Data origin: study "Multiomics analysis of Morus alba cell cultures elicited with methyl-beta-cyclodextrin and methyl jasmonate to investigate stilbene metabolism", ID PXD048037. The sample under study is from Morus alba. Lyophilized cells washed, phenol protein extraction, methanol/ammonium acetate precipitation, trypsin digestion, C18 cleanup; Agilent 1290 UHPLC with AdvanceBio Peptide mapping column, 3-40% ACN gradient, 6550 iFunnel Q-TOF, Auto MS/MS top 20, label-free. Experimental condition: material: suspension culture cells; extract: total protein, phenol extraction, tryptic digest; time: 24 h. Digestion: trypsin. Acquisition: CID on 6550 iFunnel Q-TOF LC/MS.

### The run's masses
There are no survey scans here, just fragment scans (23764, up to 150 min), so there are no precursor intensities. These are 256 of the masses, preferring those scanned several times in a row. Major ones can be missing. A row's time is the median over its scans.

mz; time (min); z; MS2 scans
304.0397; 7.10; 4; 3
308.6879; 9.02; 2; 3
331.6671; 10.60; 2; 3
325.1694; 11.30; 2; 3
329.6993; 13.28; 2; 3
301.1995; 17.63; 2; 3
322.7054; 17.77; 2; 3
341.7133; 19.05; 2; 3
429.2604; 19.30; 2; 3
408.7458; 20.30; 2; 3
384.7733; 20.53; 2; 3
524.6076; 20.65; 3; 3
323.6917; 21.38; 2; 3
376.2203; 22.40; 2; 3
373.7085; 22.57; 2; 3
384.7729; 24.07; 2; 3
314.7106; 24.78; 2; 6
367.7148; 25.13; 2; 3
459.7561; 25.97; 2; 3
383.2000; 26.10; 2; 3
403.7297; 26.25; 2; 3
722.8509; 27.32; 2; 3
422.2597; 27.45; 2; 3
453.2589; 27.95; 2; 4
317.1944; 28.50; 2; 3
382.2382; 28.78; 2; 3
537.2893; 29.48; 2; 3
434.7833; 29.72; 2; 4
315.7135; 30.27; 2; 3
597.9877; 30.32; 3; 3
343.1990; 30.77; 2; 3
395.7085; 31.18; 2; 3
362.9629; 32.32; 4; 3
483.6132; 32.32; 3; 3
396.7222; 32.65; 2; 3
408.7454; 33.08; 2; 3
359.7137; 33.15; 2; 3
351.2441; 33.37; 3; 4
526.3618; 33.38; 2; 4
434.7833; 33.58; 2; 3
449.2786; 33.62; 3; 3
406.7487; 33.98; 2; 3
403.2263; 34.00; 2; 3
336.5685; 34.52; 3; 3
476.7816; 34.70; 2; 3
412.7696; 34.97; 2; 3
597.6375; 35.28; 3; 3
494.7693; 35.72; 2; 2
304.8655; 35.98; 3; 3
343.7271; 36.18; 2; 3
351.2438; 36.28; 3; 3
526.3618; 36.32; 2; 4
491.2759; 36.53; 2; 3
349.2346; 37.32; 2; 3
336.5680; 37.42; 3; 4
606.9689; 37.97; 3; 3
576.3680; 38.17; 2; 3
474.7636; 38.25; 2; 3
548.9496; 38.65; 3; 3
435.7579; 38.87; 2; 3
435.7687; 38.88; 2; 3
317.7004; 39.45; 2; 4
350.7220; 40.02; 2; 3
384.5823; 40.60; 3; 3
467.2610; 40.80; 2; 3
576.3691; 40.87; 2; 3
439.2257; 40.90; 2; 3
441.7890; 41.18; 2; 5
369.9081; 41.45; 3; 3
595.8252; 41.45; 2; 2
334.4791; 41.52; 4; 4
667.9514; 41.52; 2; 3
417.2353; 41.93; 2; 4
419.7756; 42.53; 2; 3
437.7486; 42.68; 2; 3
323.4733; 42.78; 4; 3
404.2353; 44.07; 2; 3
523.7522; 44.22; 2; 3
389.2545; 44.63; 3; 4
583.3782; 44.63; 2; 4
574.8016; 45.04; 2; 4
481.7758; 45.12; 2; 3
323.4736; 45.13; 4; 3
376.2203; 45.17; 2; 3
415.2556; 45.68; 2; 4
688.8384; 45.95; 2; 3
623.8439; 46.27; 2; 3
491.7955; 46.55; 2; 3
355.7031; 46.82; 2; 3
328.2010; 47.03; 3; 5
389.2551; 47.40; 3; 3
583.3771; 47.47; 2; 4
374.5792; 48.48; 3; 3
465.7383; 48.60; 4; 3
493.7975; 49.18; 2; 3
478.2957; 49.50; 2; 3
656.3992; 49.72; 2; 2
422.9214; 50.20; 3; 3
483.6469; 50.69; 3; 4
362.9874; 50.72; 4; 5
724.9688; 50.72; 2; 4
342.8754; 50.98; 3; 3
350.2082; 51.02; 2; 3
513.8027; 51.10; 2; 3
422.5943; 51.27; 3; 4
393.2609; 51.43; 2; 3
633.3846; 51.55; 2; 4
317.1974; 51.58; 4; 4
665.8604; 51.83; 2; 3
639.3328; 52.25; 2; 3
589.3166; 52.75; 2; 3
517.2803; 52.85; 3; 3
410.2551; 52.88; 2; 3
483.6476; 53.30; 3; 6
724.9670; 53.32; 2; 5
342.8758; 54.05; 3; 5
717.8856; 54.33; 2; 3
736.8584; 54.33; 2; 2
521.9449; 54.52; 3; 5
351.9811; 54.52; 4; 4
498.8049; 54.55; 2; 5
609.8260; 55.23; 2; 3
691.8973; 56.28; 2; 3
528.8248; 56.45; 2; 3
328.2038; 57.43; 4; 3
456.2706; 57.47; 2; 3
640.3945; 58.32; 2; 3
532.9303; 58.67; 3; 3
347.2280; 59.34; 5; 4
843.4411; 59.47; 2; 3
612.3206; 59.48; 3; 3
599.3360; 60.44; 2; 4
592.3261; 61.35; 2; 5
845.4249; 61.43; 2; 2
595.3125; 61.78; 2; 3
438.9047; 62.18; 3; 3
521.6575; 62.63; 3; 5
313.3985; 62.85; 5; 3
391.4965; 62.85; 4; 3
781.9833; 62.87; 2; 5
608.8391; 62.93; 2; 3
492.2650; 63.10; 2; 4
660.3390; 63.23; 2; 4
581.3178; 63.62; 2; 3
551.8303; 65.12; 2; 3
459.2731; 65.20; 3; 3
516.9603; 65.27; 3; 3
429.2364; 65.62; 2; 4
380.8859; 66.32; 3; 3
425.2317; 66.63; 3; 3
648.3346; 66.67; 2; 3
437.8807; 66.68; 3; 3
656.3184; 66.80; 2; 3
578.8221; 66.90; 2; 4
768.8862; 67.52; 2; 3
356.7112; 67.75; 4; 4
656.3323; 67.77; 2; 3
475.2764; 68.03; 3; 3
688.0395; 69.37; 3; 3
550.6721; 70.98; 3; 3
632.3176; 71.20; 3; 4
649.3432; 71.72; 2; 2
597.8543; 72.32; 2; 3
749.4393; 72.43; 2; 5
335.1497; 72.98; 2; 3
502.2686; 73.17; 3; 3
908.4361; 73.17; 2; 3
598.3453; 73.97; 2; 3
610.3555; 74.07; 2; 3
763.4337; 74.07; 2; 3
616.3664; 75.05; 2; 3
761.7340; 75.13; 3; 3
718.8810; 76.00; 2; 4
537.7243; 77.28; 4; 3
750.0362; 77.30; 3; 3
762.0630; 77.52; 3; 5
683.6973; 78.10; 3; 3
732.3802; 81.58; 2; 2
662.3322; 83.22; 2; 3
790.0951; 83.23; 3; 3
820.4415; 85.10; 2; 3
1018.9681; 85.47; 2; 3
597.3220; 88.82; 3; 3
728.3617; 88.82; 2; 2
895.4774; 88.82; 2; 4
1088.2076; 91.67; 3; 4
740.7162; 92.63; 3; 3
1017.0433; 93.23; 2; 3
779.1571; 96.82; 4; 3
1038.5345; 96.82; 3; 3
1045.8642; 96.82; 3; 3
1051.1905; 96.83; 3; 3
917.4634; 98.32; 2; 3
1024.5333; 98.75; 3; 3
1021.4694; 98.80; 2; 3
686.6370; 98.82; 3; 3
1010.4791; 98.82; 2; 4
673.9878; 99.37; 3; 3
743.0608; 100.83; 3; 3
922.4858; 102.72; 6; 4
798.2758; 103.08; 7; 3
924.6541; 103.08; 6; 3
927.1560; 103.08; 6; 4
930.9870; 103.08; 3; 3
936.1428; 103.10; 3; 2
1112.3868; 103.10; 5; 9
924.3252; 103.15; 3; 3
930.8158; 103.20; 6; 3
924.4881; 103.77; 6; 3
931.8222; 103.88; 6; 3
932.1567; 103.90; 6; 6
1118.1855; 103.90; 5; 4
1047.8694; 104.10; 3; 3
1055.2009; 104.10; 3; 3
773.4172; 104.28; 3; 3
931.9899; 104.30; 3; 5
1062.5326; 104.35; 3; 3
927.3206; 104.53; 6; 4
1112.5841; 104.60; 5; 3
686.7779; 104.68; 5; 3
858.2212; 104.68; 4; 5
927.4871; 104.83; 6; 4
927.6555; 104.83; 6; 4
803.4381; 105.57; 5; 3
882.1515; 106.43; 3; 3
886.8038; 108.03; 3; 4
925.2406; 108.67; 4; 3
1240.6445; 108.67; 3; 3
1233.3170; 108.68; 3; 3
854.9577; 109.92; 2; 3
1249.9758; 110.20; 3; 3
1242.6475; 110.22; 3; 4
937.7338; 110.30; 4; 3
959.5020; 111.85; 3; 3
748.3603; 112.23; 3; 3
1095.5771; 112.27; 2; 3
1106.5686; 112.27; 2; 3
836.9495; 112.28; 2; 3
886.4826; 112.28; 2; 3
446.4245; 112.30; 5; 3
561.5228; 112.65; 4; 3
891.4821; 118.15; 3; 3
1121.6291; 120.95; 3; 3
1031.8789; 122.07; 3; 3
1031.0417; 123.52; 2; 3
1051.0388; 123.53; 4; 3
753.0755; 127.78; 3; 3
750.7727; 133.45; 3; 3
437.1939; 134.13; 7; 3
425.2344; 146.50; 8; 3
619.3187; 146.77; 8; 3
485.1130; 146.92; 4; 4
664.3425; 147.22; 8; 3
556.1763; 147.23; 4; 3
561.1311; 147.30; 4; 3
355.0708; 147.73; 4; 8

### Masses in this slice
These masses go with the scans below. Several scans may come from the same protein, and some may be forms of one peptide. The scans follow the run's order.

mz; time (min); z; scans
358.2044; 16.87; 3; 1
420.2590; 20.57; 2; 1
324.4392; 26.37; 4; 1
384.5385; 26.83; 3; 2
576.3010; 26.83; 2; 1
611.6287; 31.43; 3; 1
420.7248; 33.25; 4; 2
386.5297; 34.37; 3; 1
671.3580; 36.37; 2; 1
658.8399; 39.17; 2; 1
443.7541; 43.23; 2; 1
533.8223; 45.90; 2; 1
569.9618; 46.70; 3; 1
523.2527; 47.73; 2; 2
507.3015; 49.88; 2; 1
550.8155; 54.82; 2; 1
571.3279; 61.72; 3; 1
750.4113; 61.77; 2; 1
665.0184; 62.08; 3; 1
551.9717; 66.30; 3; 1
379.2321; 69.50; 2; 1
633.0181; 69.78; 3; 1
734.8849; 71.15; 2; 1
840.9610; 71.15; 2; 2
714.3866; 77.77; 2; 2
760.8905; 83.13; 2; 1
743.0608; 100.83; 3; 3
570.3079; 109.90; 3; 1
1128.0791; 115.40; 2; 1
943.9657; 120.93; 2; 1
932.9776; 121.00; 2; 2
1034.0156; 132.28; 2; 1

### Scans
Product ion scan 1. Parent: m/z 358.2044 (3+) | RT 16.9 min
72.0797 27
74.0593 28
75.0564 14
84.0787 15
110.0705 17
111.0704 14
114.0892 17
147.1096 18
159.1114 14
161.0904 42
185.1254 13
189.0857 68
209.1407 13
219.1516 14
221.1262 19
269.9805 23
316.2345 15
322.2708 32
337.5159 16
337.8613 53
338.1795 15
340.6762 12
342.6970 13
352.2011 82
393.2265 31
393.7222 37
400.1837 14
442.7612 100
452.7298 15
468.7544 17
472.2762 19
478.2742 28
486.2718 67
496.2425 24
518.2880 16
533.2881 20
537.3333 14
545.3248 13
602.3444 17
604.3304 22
Peptide call: TSVTFHRPK (0.90)
Fragment matches: y1 147.11; y1^2 74.06; y4 537.33; y5^2 342.70; y6^2 393.23; y7^2 442.76; y8^2 486.27; b2 189.09; a2 161.09; p-18^3 352.20; V immonium 72.08; H immonium 110.07

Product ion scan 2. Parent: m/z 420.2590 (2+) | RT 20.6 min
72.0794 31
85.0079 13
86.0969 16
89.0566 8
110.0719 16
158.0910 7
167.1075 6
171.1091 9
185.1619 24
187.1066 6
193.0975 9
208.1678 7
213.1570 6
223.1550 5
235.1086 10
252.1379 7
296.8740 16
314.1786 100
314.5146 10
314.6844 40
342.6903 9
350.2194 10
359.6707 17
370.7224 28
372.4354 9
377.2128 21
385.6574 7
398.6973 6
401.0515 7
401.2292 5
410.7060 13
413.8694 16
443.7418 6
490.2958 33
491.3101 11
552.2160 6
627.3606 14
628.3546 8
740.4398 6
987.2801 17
Peptide call: VLHITTR (0.95)
Fragment matches: y3 377.21; y4 490.30; y5 627.36; y5^2 314.18; y6 740.44; y6^2 370.72; b2 213.16; b3 350.22; y1-17 158.09; a2 185.16; V immonium 72.08; L/I immonium 86.10; H immonium 110.07

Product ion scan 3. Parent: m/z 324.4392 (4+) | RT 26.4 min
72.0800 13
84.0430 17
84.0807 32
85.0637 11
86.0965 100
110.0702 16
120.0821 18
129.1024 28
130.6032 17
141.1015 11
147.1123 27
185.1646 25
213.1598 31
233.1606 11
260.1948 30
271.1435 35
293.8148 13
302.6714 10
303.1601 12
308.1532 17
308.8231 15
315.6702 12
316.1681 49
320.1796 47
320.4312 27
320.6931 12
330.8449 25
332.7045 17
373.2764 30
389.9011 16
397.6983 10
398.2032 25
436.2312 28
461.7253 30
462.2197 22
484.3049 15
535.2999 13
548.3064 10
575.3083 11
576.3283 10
Peptide call: HKLDHYQILK (0.90)
Fragment matches: y1 147.11; y2 260.19; y2^2 130.60; y3 373.28; y5^2 332.70; b5^2 316.17; b6^2 397.70; b7^2 461.73; b7^3 308.15; y1-18 129.10; y4-17 484.30; p-17^4 320.18; Q-17 immonium 84.04; K-17 immonium 84.08; L/I immonium 86.10; H immonium 110.07; p-17^4 13C 320.43

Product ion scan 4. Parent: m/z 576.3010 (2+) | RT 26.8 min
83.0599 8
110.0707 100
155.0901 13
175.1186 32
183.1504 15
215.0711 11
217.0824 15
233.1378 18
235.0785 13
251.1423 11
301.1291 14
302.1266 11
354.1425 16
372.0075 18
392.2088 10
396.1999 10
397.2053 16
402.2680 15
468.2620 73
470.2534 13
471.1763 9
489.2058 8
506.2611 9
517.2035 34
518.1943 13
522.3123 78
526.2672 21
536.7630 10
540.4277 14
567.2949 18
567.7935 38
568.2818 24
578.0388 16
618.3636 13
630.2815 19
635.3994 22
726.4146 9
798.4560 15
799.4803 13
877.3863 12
Peptide call: TDHYLPIHR (0.99)
Fragment matches: y1 175.12; y4 522.31; y5 635.40; y6 798.46; y7^2 468.26; b2 217.08; b3 354.14; b4 517.20; b5 630.28; y5-17 618.36; a4 489.21; p-18^2 567.29; p-17^2 567.79; int(HY) 301.13; H immonium 110.07

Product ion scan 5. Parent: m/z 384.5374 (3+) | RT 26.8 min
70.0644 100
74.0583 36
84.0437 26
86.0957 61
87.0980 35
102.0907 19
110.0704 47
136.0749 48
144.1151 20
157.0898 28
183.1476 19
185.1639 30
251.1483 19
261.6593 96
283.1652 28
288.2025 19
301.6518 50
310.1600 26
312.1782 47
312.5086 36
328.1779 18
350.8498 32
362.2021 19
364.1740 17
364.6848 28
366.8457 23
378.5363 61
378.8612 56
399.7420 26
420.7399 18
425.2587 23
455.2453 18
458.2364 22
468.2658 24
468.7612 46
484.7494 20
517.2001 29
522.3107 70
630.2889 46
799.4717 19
Same neutral mass as scan 4, at another charge and at about the same time. Recurring here: scan 4's b4, b5, y4 and y7^2.
Peptide call: TDHYLPIHR (0.99)
Fragment matches: y2 312.18; y3 425.26; y4 522.31; y4^2 261.66; y6^2 399.74; y7^2 468.27; b4 517.20; b5 630.29; b6^2 364.17; p-18^3 378.54; p-17^3 378.86; int(IH) 251.15; P immonium 70.06; L/I immonium 86.10; H immonium 110.07; Y immonium 136.07

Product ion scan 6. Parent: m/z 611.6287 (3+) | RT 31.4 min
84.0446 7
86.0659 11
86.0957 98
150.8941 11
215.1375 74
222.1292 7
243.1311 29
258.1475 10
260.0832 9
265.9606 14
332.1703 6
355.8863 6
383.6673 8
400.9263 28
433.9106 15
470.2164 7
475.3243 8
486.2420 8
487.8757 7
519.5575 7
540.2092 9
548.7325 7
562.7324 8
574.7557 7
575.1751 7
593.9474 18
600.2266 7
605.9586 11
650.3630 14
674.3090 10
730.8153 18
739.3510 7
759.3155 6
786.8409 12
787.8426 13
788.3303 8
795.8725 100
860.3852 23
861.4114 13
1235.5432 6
Peptide call: IENLQSHDNTEIYEK (0.90)
Fragment matches: y9^2 574.76; y10 1235.54; y13^2 795.87; y14^2 860.39; b2 243.13; y5-18^2 332.17; a2 215.14; E-18 immonium 84.04; L/I immonium 86.10

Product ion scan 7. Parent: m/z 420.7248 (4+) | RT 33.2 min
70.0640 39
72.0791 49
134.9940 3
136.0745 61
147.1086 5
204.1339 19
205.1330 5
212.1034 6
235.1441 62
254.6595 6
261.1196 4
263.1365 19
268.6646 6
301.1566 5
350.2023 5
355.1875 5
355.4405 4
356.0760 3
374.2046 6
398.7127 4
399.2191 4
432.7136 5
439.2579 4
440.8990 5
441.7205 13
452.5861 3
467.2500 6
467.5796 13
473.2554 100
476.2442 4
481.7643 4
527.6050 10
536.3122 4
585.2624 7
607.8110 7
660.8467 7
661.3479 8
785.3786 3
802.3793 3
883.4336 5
Peptide call: VYPPNKVPSLEHDGK (0.99)
Fragment matches: y2 204.13; y5 585.26; y7 785.38; y8^2 441.72; y12^2 660.85; y12^3 440.90; y13^3 473.26; y13^4 355.19; y14^3 527.61; b2 263.14; y8-18^2 432.71; a2 235.14; int(PN) 212.10; P immonium 70.06; V immonium 72.08; Y immonium 136.07; y13^4 13C 355.44; y12^2 13C 661.35

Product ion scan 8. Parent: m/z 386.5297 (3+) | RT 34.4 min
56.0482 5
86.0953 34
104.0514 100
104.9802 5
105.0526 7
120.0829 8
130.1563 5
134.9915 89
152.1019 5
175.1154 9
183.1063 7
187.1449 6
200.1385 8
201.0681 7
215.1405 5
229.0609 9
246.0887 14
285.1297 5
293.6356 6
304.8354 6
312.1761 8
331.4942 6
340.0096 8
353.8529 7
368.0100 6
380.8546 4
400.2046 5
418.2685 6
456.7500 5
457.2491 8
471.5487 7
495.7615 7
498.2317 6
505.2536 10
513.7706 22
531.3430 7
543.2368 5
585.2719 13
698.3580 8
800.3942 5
Peptide call: MNLTLSADHR (0.99)
Fragment matches: y2 312.18; y5 585.27; y6 698.36; y7^2 400.20; y8^2 456.75; y8^3 304.84; y9^2 513.77; b2 246.09; y9-17^2 505.25; b2-17 229.06; p-17^3 380.85; int(LT-28) 187.14; int(LT) 215.14; L/I immonium 86.10; M immonium 104.05

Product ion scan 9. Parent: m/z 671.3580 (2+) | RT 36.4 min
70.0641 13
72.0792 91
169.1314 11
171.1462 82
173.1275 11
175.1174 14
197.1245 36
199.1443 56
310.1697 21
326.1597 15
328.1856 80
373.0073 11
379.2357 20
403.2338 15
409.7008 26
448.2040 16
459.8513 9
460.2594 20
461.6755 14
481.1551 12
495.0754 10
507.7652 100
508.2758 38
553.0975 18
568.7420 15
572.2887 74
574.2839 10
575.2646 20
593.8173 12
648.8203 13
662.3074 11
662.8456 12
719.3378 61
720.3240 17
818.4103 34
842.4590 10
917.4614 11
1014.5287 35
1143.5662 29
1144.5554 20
Peptide call: VVEPVVGSDGVER (0.99)
Fragment matches: y1 175.12; y3 403.23; y4 460.26; y6 662.31; y7 719.34; y8 818.41; y8^2 409.70; y9 917.46; y10 1014.53; y10^2 507.77; y11 1143.57; y11^2 572.29; b2 199.14; b3 328.19; a2 171.15; p-17^2 662.85; P immonium 70.06; V immonium 72.08

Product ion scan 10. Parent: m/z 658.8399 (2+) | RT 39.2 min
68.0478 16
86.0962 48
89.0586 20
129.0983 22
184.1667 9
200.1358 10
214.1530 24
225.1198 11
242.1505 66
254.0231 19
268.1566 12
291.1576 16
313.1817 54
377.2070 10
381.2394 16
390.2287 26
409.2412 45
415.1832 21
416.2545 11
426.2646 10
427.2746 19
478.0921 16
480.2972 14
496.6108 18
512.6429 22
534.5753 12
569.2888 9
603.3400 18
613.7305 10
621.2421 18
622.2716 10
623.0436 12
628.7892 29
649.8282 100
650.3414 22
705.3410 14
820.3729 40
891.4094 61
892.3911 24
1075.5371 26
Peptide call: QLALADDAEVSGK (0.99)
Fragment matches: y4 390.23; y7 705.34; y8 820.37; y9 891.41; y11 1075.54; b2 242.15; b3 313.18; b4 426.26; b2-17 225.12; b4-17 409.24; a2 214.15; p-18^2 649.83; int(LADD) 415.18; L/I immonium 86.10

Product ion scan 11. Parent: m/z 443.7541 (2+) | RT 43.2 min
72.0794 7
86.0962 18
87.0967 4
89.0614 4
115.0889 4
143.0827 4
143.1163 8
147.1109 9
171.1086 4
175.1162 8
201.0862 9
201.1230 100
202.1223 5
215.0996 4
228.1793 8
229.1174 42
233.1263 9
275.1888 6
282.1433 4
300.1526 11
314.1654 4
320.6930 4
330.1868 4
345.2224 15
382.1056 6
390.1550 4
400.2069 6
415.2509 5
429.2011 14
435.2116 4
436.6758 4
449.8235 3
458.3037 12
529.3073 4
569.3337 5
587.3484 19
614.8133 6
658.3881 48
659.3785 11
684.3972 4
Peptide call: DLAEIAVR (0.99)
Fragment matches: y1 175.12; y3 345.22; y4 458.30; y5 587.35; y6 658.39; b2 229.12; b3 300.15; b4 429.20; y5-18 569.33; y6-18^2 320.69; b3-18 282.14; a2 201.12; int(AE) 201.09; V immonium 72.08; L/I immonium 86.10

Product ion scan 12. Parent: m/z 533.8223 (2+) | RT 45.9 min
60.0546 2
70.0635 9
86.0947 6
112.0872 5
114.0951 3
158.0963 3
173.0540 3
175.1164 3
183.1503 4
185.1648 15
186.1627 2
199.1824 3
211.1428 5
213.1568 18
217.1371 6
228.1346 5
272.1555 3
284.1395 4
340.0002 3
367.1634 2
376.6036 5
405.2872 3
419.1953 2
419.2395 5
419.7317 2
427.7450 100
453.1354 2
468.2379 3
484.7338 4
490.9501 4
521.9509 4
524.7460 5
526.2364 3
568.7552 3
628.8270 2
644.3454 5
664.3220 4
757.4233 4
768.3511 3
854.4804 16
Peptide call: LVPINLQNR (0.95)
Fragment matches: y1 175.12; y5 644.35; y6 757.42; y7 854.48; y7^2 427.75; b2 213.16; y7-17^2 419.24; b4-18 405.29; a2 185.16; int(PI) 211.14; int(IN) 228.13; P immonium 70.06; L/I immonium 86.09; R-17 immonium 112.09

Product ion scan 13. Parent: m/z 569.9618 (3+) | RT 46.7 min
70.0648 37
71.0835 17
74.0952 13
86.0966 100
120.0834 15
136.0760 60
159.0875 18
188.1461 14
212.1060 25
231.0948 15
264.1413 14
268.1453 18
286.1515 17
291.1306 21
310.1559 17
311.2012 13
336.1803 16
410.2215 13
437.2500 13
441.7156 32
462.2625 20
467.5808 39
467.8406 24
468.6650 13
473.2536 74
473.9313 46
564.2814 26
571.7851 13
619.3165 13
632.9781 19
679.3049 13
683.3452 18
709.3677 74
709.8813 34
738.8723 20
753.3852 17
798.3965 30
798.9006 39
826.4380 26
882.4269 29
Peptide call: no reliable match

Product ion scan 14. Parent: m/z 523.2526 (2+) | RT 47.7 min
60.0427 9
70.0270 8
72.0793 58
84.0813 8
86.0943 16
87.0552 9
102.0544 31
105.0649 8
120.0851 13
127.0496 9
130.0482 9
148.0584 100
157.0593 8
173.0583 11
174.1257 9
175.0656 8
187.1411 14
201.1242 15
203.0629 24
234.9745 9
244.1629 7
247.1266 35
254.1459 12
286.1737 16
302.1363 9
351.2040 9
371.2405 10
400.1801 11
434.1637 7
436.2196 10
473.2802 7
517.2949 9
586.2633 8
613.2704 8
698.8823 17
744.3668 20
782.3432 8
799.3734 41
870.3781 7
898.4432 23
Peptide call: SDVFHVNVE (0.99)
Fragment matches: y1 148.06; y2 247.13; y6 744.37; b2 203.06; b3 302.14; b5 586.26; b7 799.37; b8 898.44; y1-18 130.05; b7-17 782.34; V immonium 72.08; N immonium 87.06; E immonium 102.05

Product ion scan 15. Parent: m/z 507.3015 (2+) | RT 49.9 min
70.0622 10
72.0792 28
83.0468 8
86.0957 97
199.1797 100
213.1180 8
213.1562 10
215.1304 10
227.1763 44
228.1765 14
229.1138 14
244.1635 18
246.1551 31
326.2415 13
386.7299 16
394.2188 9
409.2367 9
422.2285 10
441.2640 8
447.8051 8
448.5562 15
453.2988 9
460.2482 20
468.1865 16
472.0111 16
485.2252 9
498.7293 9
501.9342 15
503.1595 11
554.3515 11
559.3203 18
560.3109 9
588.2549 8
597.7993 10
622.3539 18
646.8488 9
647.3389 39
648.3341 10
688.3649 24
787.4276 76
Peptide call: LIVEVVDAR (0.99)
Fragment matches: y2 246.16; y4 460.25; y5 559.32; y6 688.36; y7 787.43; y7^2 394.22; b2 227.18; b3 326.24; b5 554.35; a2 199.18; V immonium 72.08; L/I immonium 86.10

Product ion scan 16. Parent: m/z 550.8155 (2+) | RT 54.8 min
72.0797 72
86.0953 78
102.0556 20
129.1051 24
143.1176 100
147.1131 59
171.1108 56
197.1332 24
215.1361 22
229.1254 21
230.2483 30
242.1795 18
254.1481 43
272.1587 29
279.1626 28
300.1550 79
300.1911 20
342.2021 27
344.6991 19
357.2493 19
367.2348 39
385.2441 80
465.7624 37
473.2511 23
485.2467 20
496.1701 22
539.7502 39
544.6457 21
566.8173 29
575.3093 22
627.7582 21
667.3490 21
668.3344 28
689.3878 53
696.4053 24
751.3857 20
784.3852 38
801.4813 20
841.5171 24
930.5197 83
Peptide call: AVELLEEAVK (0.98)
Fragment matches: y1 147.11; y5 575.31; y6^2 344.70; y7 801.48; y8 930.52; y8^2 465.76; b2 171.11; b3 300.16; y3-17 300.19; a2 143.12; a3 272.16; int(VEL) 342.20; V immonium 72.08; L/I immonium 86.10; E immonium 102.06

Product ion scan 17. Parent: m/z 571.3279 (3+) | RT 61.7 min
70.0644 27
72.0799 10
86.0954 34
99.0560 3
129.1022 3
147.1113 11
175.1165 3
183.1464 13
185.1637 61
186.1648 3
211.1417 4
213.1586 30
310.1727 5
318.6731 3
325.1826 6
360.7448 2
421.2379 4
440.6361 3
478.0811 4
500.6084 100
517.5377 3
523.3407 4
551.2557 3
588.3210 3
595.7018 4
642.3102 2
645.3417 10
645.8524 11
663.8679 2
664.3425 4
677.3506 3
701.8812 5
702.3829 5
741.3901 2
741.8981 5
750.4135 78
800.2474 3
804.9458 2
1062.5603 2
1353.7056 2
Peptide call: LVPINLQNRPAWYK (0.99)
Fragment matches: y1 147.11; y2 310.17; y5 664.34; y8 1062.56; y9^2 588.32; y10^2 645.34; y11^2 701.88; y12^2 750.41; y12^3 500.61; b2 213.16; y1-18 129.10; y12-17^2 741.90; a2 185.16; int(PI) 211.14; P immonium 70.06; V immonium 72.08; L/I immonium 86.10; a2 13C 186.16; y11^2 13C 702.38

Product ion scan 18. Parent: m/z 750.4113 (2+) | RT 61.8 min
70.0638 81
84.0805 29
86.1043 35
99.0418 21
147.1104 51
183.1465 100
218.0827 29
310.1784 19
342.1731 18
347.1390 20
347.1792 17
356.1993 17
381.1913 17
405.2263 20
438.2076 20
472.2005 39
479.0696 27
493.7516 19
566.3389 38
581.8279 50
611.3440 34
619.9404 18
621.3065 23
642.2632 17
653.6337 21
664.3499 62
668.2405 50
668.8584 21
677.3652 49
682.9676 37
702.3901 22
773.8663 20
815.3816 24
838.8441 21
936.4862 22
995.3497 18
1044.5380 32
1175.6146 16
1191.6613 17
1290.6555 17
Peptide call: not identified

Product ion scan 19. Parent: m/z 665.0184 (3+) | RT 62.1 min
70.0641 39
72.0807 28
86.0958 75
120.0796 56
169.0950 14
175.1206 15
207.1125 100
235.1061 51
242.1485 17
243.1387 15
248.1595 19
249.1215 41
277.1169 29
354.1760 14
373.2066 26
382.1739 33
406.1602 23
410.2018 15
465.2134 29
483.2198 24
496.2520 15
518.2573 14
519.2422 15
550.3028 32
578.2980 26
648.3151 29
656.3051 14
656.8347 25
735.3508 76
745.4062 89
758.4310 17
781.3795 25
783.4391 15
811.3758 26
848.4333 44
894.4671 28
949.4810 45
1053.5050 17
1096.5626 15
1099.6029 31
Peptide call: EGLQPQQLPASVPTSALEK (0.60)
Fragment matches: y7 745.41; y7^2 373.21; y11 1099.60; y11^2 550.30; y15^2 783.44; b7 781.38; b8 894.47; b4-18 410.20; int(QPQ) 354.18; P immonium 70.06; V immonium 72.08; L/I immonium 86.10
Likely also present: SFFTLSGEVDTK/2 at m/z 665.83, with b2 235.11; y2 248.16; b3 382.17; b4 483.22; y6 648.32; y7 735.35; y8 848.43; y9 949.48

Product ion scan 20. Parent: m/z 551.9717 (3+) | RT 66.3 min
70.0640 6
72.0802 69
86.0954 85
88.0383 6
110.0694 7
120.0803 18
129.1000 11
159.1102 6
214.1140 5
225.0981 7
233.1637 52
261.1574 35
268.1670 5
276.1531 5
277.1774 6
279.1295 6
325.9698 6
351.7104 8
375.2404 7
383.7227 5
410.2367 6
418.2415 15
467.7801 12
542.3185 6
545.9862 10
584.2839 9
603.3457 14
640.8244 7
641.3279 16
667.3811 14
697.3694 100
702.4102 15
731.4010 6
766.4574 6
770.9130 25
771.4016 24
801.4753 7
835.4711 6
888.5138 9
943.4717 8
Peptide call: LFLLSHPDVQDIEK (0.90)
Fragment matches: y2 276.15; y6 731.40; y8 943.47; y10^2 584.28; y11^2 640.82; y12^2 697.37; y13^2 770.91; b2 261.16; a2 233.16; int(SH) 225.10; P immonium 70.06; V immonium 72.08; L/I immonium 86.10; D immonium 88.04; H immonium 110.07; F immonium 120.08

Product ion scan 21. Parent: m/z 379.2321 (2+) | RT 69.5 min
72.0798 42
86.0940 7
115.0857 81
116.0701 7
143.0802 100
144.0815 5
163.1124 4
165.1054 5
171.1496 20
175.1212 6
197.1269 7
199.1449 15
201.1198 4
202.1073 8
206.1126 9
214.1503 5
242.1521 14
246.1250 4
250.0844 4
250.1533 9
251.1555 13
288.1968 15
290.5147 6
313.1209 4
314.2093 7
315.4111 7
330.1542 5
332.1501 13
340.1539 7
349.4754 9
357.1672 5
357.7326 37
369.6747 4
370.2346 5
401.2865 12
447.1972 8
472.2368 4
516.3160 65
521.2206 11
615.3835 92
Peptide call: not identified

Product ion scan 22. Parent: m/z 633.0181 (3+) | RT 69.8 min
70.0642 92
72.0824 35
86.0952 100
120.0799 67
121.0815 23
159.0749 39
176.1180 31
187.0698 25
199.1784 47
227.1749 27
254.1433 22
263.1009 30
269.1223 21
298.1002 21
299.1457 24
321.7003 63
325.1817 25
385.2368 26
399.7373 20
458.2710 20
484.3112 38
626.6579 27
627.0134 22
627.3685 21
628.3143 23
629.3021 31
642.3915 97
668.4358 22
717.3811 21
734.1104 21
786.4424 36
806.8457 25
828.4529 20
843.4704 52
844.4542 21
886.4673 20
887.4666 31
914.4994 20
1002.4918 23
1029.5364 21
Peptide call: LISAVIAEADAGGSPSLVAR (0.90)
Fragment matches: y6 642.39; y6^2 321.70; y8 786.44; y9 843.47; y10 914.50; y11 1029.54; b2 227.17; b4 385.24; b5 484.31; b7 668.44; a2 199.18; p-18^3 627.01; int(SA) 159.07; int(AD) 187.07; P immonium 70.06; V immonium 72.08; L/I immonium 86.10

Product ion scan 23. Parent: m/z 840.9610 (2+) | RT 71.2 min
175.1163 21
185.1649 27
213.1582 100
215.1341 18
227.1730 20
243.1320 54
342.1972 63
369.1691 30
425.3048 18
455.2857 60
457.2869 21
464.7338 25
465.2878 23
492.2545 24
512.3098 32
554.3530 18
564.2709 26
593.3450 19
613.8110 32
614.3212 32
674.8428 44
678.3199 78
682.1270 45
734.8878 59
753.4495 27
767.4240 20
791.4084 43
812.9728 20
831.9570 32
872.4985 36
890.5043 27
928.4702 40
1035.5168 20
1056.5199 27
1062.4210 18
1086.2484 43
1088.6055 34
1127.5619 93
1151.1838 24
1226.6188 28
Peptide call: LVLEVAQHLGESMVR (0.99)
Fragment matches: y1 175.12; y4 492.25; y6 678.32; y7 791.41; y8 928.47; y8^2 464.73; y9 1056.52; y10 1127.56; y10^2 564.27; y11 1226.62; y11^2 613.81; y13^2 734.89; b2 213.16; b4 455.29; b5 554.35; b7 753.45; b8 890.50; b8-18 872.50; a2 185.16; p-18^2 831.96; int(LE) 243.13

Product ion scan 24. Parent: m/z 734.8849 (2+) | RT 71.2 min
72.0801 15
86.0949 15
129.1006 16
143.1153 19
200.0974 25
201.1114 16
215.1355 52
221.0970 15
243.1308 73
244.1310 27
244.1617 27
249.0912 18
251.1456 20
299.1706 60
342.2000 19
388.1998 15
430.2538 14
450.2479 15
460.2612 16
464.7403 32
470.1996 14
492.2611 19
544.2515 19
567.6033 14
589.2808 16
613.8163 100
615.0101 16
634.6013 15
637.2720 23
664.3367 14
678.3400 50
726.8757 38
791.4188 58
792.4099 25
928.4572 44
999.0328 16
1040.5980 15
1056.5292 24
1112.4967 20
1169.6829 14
Relative to scan 23, the neutral mass is about 212.15 Da lighter. Recurring here: that scan's y4, y7, y8, y8^2, y9 and y11^2. Shifted by that mass: that scan's b4 to 243.13 (b2 here), b5 to 342.20 (b3 here).
Peptide call: LEVAQHLGESMVR (0.99)
Fragment matches: y4 492.26; y7 791.42; y8 928.46; y8^2 464.74; y9 1056.53; y11^2 613.82; y12^2 678.34; b2 243.13; b3 342.20; y3-17 388.20; b11-18^2 589.28; a2 215.14; int(VAQ) 299.17; int(AQHL) 450.25; V immonium 72.08; L/I immonium 86.09

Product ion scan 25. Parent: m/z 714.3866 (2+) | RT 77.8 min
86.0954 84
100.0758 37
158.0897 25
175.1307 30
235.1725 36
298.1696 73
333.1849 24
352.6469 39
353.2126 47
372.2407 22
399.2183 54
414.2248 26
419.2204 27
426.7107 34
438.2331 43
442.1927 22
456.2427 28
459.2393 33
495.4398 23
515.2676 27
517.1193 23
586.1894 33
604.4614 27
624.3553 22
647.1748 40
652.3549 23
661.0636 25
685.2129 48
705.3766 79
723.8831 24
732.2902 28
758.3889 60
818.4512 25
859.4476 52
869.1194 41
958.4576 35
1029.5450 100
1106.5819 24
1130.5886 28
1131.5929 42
Peptide call: [Formyl]-VGLTGLTVAEHFR (0.90)
Fragment matches: y3 459.24; y6 758.39; y7 859.45; y9 1029.55; y9^2 515.27; y10 1130.59; b3 298.17; b4 399.22; b5 456.24; b11 1106.58; y1-17 158.09; b5-18 438.23; b7-18 652.35; a1 100.08; p-18^2 705.38; L/I immonium 86.10

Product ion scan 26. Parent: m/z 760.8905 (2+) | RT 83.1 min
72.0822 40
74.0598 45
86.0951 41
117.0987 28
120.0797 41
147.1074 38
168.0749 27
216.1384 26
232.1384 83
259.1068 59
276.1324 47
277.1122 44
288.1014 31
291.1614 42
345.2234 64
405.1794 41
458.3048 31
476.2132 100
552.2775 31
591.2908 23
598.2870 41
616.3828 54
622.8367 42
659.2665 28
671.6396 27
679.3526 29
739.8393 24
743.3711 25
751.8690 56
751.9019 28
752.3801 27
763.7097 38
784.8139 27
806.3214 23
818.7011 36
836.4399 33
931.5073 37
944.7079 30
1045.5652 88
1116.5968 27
Peptide call: [Formyl]-FTQANSEVSALLGR (0.90)
Fragment matches: y2 232.14; y3 345.22; y4 458.30; y6 616.38; y9 931.51; y10 1045.57; y11 1116.60; y12^2 622.84; b3 405.18; b4 476.21; b7 806.32; b2-18 259.11; b6-18 659.27; p-18^2 751.87; p-17^2 752.38; V immonium 72.08; T immonium 74.06; L/I immonium 86.10; F immonium 120.08

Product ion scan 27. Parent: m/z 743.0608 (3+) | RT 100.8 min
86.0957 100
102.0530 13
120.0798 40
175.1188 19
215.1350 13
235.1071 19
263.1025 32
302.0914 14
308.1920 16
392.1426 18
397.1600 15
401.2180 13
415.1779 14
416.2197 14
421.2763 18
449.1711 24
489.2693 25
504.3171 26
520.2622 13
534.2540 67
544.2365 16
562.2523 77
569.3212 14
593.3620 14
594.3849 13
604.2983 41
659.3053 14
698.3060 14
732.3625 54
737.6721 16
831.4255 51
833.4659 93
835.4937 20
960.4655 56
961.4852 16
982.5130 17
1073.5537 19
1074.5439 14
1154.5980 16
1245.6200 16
Peptide call: FDEGLPPILTALEVQDNSIR (0.99)
Fragment matches: y1 175.12; y4 489.27; y5 604.30; y6 732.36; y7 831.43; y7^2 416.22; y8 960.47; y9 1073.55; y11 1245.62; y15^2 833.47; b2 263.10; b3 392.14; b4 449.17; b5 562.25; b6 659.31; b9 982.51; b11 1154.60; b5-18 544.24; a2 235.11; a5 534.25; int(DEGL) 415.18; int(LPPI) 421.28; int(PPILTA) 593.36; L/I immonium 86.10; E immonium 102.05; F immonium 120.08

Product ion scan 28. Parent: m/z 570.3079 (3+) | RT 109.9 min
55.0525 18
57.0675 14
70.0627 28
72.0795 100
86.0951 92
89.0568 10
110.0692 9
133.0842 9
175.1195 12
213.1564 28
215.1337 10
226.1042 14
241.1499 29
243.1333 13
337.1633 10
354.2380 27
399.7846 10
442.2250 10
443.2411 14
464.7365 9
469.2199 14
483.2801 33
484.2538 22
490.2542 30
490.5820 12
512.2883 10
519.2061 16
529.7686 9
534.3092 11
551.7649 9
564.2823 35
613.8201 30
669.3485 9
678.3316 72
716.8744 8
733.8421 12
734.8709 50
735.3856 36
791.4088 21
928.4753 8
Compared with scan 23, this peptide measures about 27.99 Da heavier. Recurring here: scan 23's y1, y6, y7, y8, y8^2, y10^2, y11^2 and y13^2. Shifted by that mass: scan 23's b2 to 241.15, b4 to 483.28.
Peptide call: [Formyl]-LVLEVAQHLGESMVR (0.80)
Fragment matches: y1 175.12; y6 678.33; y7 791.41; y8 928.48; y8^2 464.74; y10^2 564.28; y11^2 613.82; y13^2 734.87; y13^3 490.25; b2 241.15; b3 354.24; b4 483.28; y12-18^2 669.35; a2 213.16; int(LE) 243.13; int(AQH) 337.16; V immonium 72.08; L/I immonium 86.10; H immonium 110.07

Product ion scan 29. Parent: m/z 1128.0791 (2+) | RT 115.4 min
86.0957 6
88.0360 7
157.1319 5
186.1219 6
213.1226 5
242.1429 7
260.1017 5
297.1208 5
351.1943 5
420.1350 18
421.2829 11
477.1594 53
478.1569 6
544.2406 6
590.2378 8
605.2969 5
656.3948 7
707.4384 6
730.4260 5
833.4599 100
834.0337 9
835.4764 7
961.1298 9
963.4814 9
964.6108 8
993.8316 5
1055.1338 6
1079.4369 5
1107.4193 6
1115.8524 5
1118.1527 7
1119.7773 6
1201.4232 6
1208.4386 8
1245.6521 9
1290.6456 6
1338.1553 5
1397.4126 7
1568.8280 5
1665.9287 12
Peptide call: [Formyl]-FDEGLPPILTALEVQDNSIR (0.35)
Fragment matches: y11 1245.65; y15 1665.93; y15^2 833.46; b3 420.14; b4 477.16; b5 590.24; int(LPPI) 421.28; L/I immonium 86.10

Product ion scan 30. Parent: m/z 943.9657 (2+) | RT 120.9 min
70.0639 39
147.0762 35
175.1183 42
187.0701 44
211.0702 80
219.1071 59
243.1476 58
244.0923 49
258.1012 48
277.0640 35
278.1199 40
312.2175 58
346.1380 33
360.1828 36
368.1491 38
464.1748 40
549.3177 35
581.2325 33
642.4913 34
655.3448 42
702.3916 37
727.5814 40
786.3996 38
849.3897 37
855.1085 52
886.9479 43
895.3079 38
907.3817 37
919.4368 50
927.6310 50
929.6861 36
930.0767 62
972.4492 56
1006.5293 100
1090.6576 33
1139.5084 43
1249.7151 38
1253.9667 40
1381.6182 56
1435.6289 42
Peptide call: DAEGQDVLLFIDNIFR and a sodium ion in place of a proton (+21.982 Da), position not fixed by the fragments (0.30)
Fragment matches: y1 175.12; y4 549.32; y10 1249.72; b2 187.07; b13-17 1435.63

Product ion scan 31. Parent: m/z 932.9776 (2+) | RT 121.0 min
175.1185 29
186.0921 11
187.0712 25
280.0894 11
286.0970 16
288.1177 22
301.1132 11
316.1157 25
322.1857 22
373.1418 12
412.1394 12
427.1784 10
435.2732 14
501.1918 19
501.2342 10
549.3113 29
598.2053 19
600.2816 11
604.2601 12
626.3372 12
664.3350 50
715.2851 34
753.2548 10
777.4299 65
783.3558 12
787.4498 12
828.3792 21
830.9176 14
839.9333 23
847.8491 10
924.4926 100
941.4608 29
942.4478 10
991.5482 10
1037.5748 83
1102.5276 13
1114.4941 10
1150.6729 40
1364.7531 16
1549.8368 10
Peptide call: DAEGQDVLLFIDNIFR (0.99)
Fragment matches: y1 175.12; y2 322.19; y3 435.27; y4 549.31; y5 664.34; y6 777.43; y7 924.49; y8 1037.57; y9 1150.67; y11 1364.75; y13 1549.84; y14^2 839.93; b2 187.07; b3 316.12; b4 373.14; b5 501.19; b7 715.29; b8 828.38; b9 941.46; b6-18 598.21; a3 288.12; int(GQD) 301.11

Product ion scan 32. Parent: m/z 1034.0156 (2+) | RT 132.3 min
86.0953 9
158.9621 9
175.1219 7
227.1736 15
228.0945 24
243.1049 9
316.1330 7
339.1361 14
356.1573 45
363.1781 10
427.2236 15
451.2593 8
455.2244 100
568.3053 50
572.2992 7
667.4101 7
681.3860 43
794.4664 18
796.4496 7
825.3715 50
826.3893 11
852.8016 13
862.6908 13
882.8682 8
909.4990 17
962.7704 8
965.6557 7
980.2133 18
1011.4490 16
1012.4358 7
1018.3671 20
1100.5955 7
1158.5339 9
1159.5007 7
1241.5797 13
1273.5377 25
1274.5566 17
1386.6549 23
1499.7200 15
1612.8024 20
Peptide call: none found

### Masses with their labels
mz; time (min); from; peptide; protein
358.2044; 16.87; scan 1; TSVTFHRPK; 50S ribosomal protein L23, chloroplastic (W9R299)
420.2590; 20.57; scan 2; VLHITTR; 40S ribosomal protein S20-2 (W9RZK8)
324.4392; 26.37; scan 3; HKLDHYQILK; 50S ribosomal protein L23, chloroplastic (W9R299)
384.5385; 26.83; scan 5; TDHYLPIHR; ATP synthase subunit beta (W9R2H6)
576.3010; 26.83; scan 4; TDHYLPIHR; ATP synthase subunit beta (W9R2H6)
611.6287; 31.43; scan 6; IENLQSHDNTEIYEK; Importin subunit alpha (W9R5N1)
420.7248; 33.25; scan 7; VYPPNKVPSLEHDGK; glutathione transferase (W9QWL1)
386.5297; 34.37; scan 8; MNLTLSADHR; Dihydrolipoamide acetyltransferase component of pyruvate dehydrogenase complex (W9SF29)
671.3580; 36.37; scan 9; VVEPVVGSDGVER; Dihydrolipoamide acetyltransferase component of pyruvate dehydrogenase complex (W9SF29)
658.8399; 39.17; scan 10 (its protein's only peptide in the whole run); QLALADDAEVSGK; Acyl carrier protein (W9REU6) (rests on one peptide)
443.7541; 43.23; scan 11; DLAEIAVR; T-complex protein 1 subunit epsilon (W9RKH7)
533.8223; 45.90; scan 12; LVPINLQNR; glutathione transferase (W9QWL1)
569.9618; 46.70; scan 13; unassigned; -
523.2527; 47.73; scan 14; SDVFHVNVE; SHSP domain-containing protein (W9T1J8)
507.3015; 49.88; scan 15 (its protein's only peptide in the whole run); LIVEVVDAR; C2 and GRAM domain-containing protein (W9QPG7) (rests on one peptide)
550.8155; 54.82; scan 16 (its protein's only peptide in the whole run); AVELLEEAVK; asparagine--tRNA ligase (W9QBZ5) (rests on one peptide)
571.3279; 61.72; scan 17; LVPINLQNRPAWYK; glutathione transferase (W9QWL1)
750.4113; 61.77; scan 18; unassigned; -
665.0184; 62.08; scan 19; EGLQPQQLPASVPTSALEK (uncertain); Importin subunit alpha (W9R5N1), if the peptide is right
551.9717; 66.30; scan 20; LFLLSHPDVQDIEK; 26S proteasome regulatory subunit RPN7 (W9RQY4)
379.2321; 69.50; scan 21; unassigned; -
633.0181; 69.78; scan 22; LISAVIAEADAGGSPSLVAR; Far upstream element-binding protein 3 (W9RG82)
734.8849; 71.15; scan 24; LEVAQHLGESMVR; ATP synthase subunit beta (W9R2H6)
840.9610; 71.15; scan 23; LVLEVAQHLGESMVR; ATP synthase subunit beta (W9R2H6)
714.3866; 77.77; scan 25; [Formyl]-VGLTGLTVAEHFR; ATP synthase subunit beta (W9R2H6)
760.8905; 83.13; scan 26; [Formyl]-FTQANSEVSALLGR; ATP synthase subunit beta (W9R2H6)
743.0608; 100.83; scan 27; FDEGLPPILTALEVQDNSIR; ATP synthase subunit beta (W9R2H6)
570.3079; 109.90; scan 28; [Formyl]-LVLEVAQHLGESMVR (uncertain); ATP synthase subunit beta (W9R2H6), if the peptide is right
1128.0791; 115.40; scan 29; [Formyl]-FDEGLPPILTALEVQDNSIR (only a guess); ATP synthase subunit beta (W9R2H6), if the peptide is right
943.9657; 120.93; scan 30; DAEGQDVLLFIDNIFR with a sodium ion in place of a proton (+21.982 Da) (unlocalised) (only a guess); ATP synthase subunit beta (W9R2H6), if the peptide is right
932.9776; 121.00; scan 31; DAEGQDVLLFIDNIFR; ATP synthase subunit beta (W9R2H6)
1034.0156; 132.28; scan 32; unassigned; -

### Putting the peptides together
- Scans 1 and 3: 2 peptides of 50S ribosomal protein L23, chloroplastic (L484_025406, W9R299, Morus notabilis). These scans cover residues 39-47 and 66-75 of its 153 residues.
- Scans 4, 5, 23, 24, 25, 26, 27 and 31: 7 peptides of ATP synthase subunit beta (L484_025862, W9R2H6, Morus notabilis). These scans cover residues 99-133, 184-192 and 308-350 of its 555 residues. Scans 28, 29 and 30 may belong here too.
- Scans 7, 12 and 17: 3 peptides of glutathione transferase (L484_005714, W9QWL1, Morus notabilis). These scans cover residues 58-71 and 74-88 of its 418 residues.
- Scans 8 and 9: 2 peptides of Dihydrolipoamide acetyltransferase component of pyruvate dehydrogenase complex (L484_016821, W9SF29, Morus notabilis). These scans cover residues 585-597 and 604-613 of its 639 residues.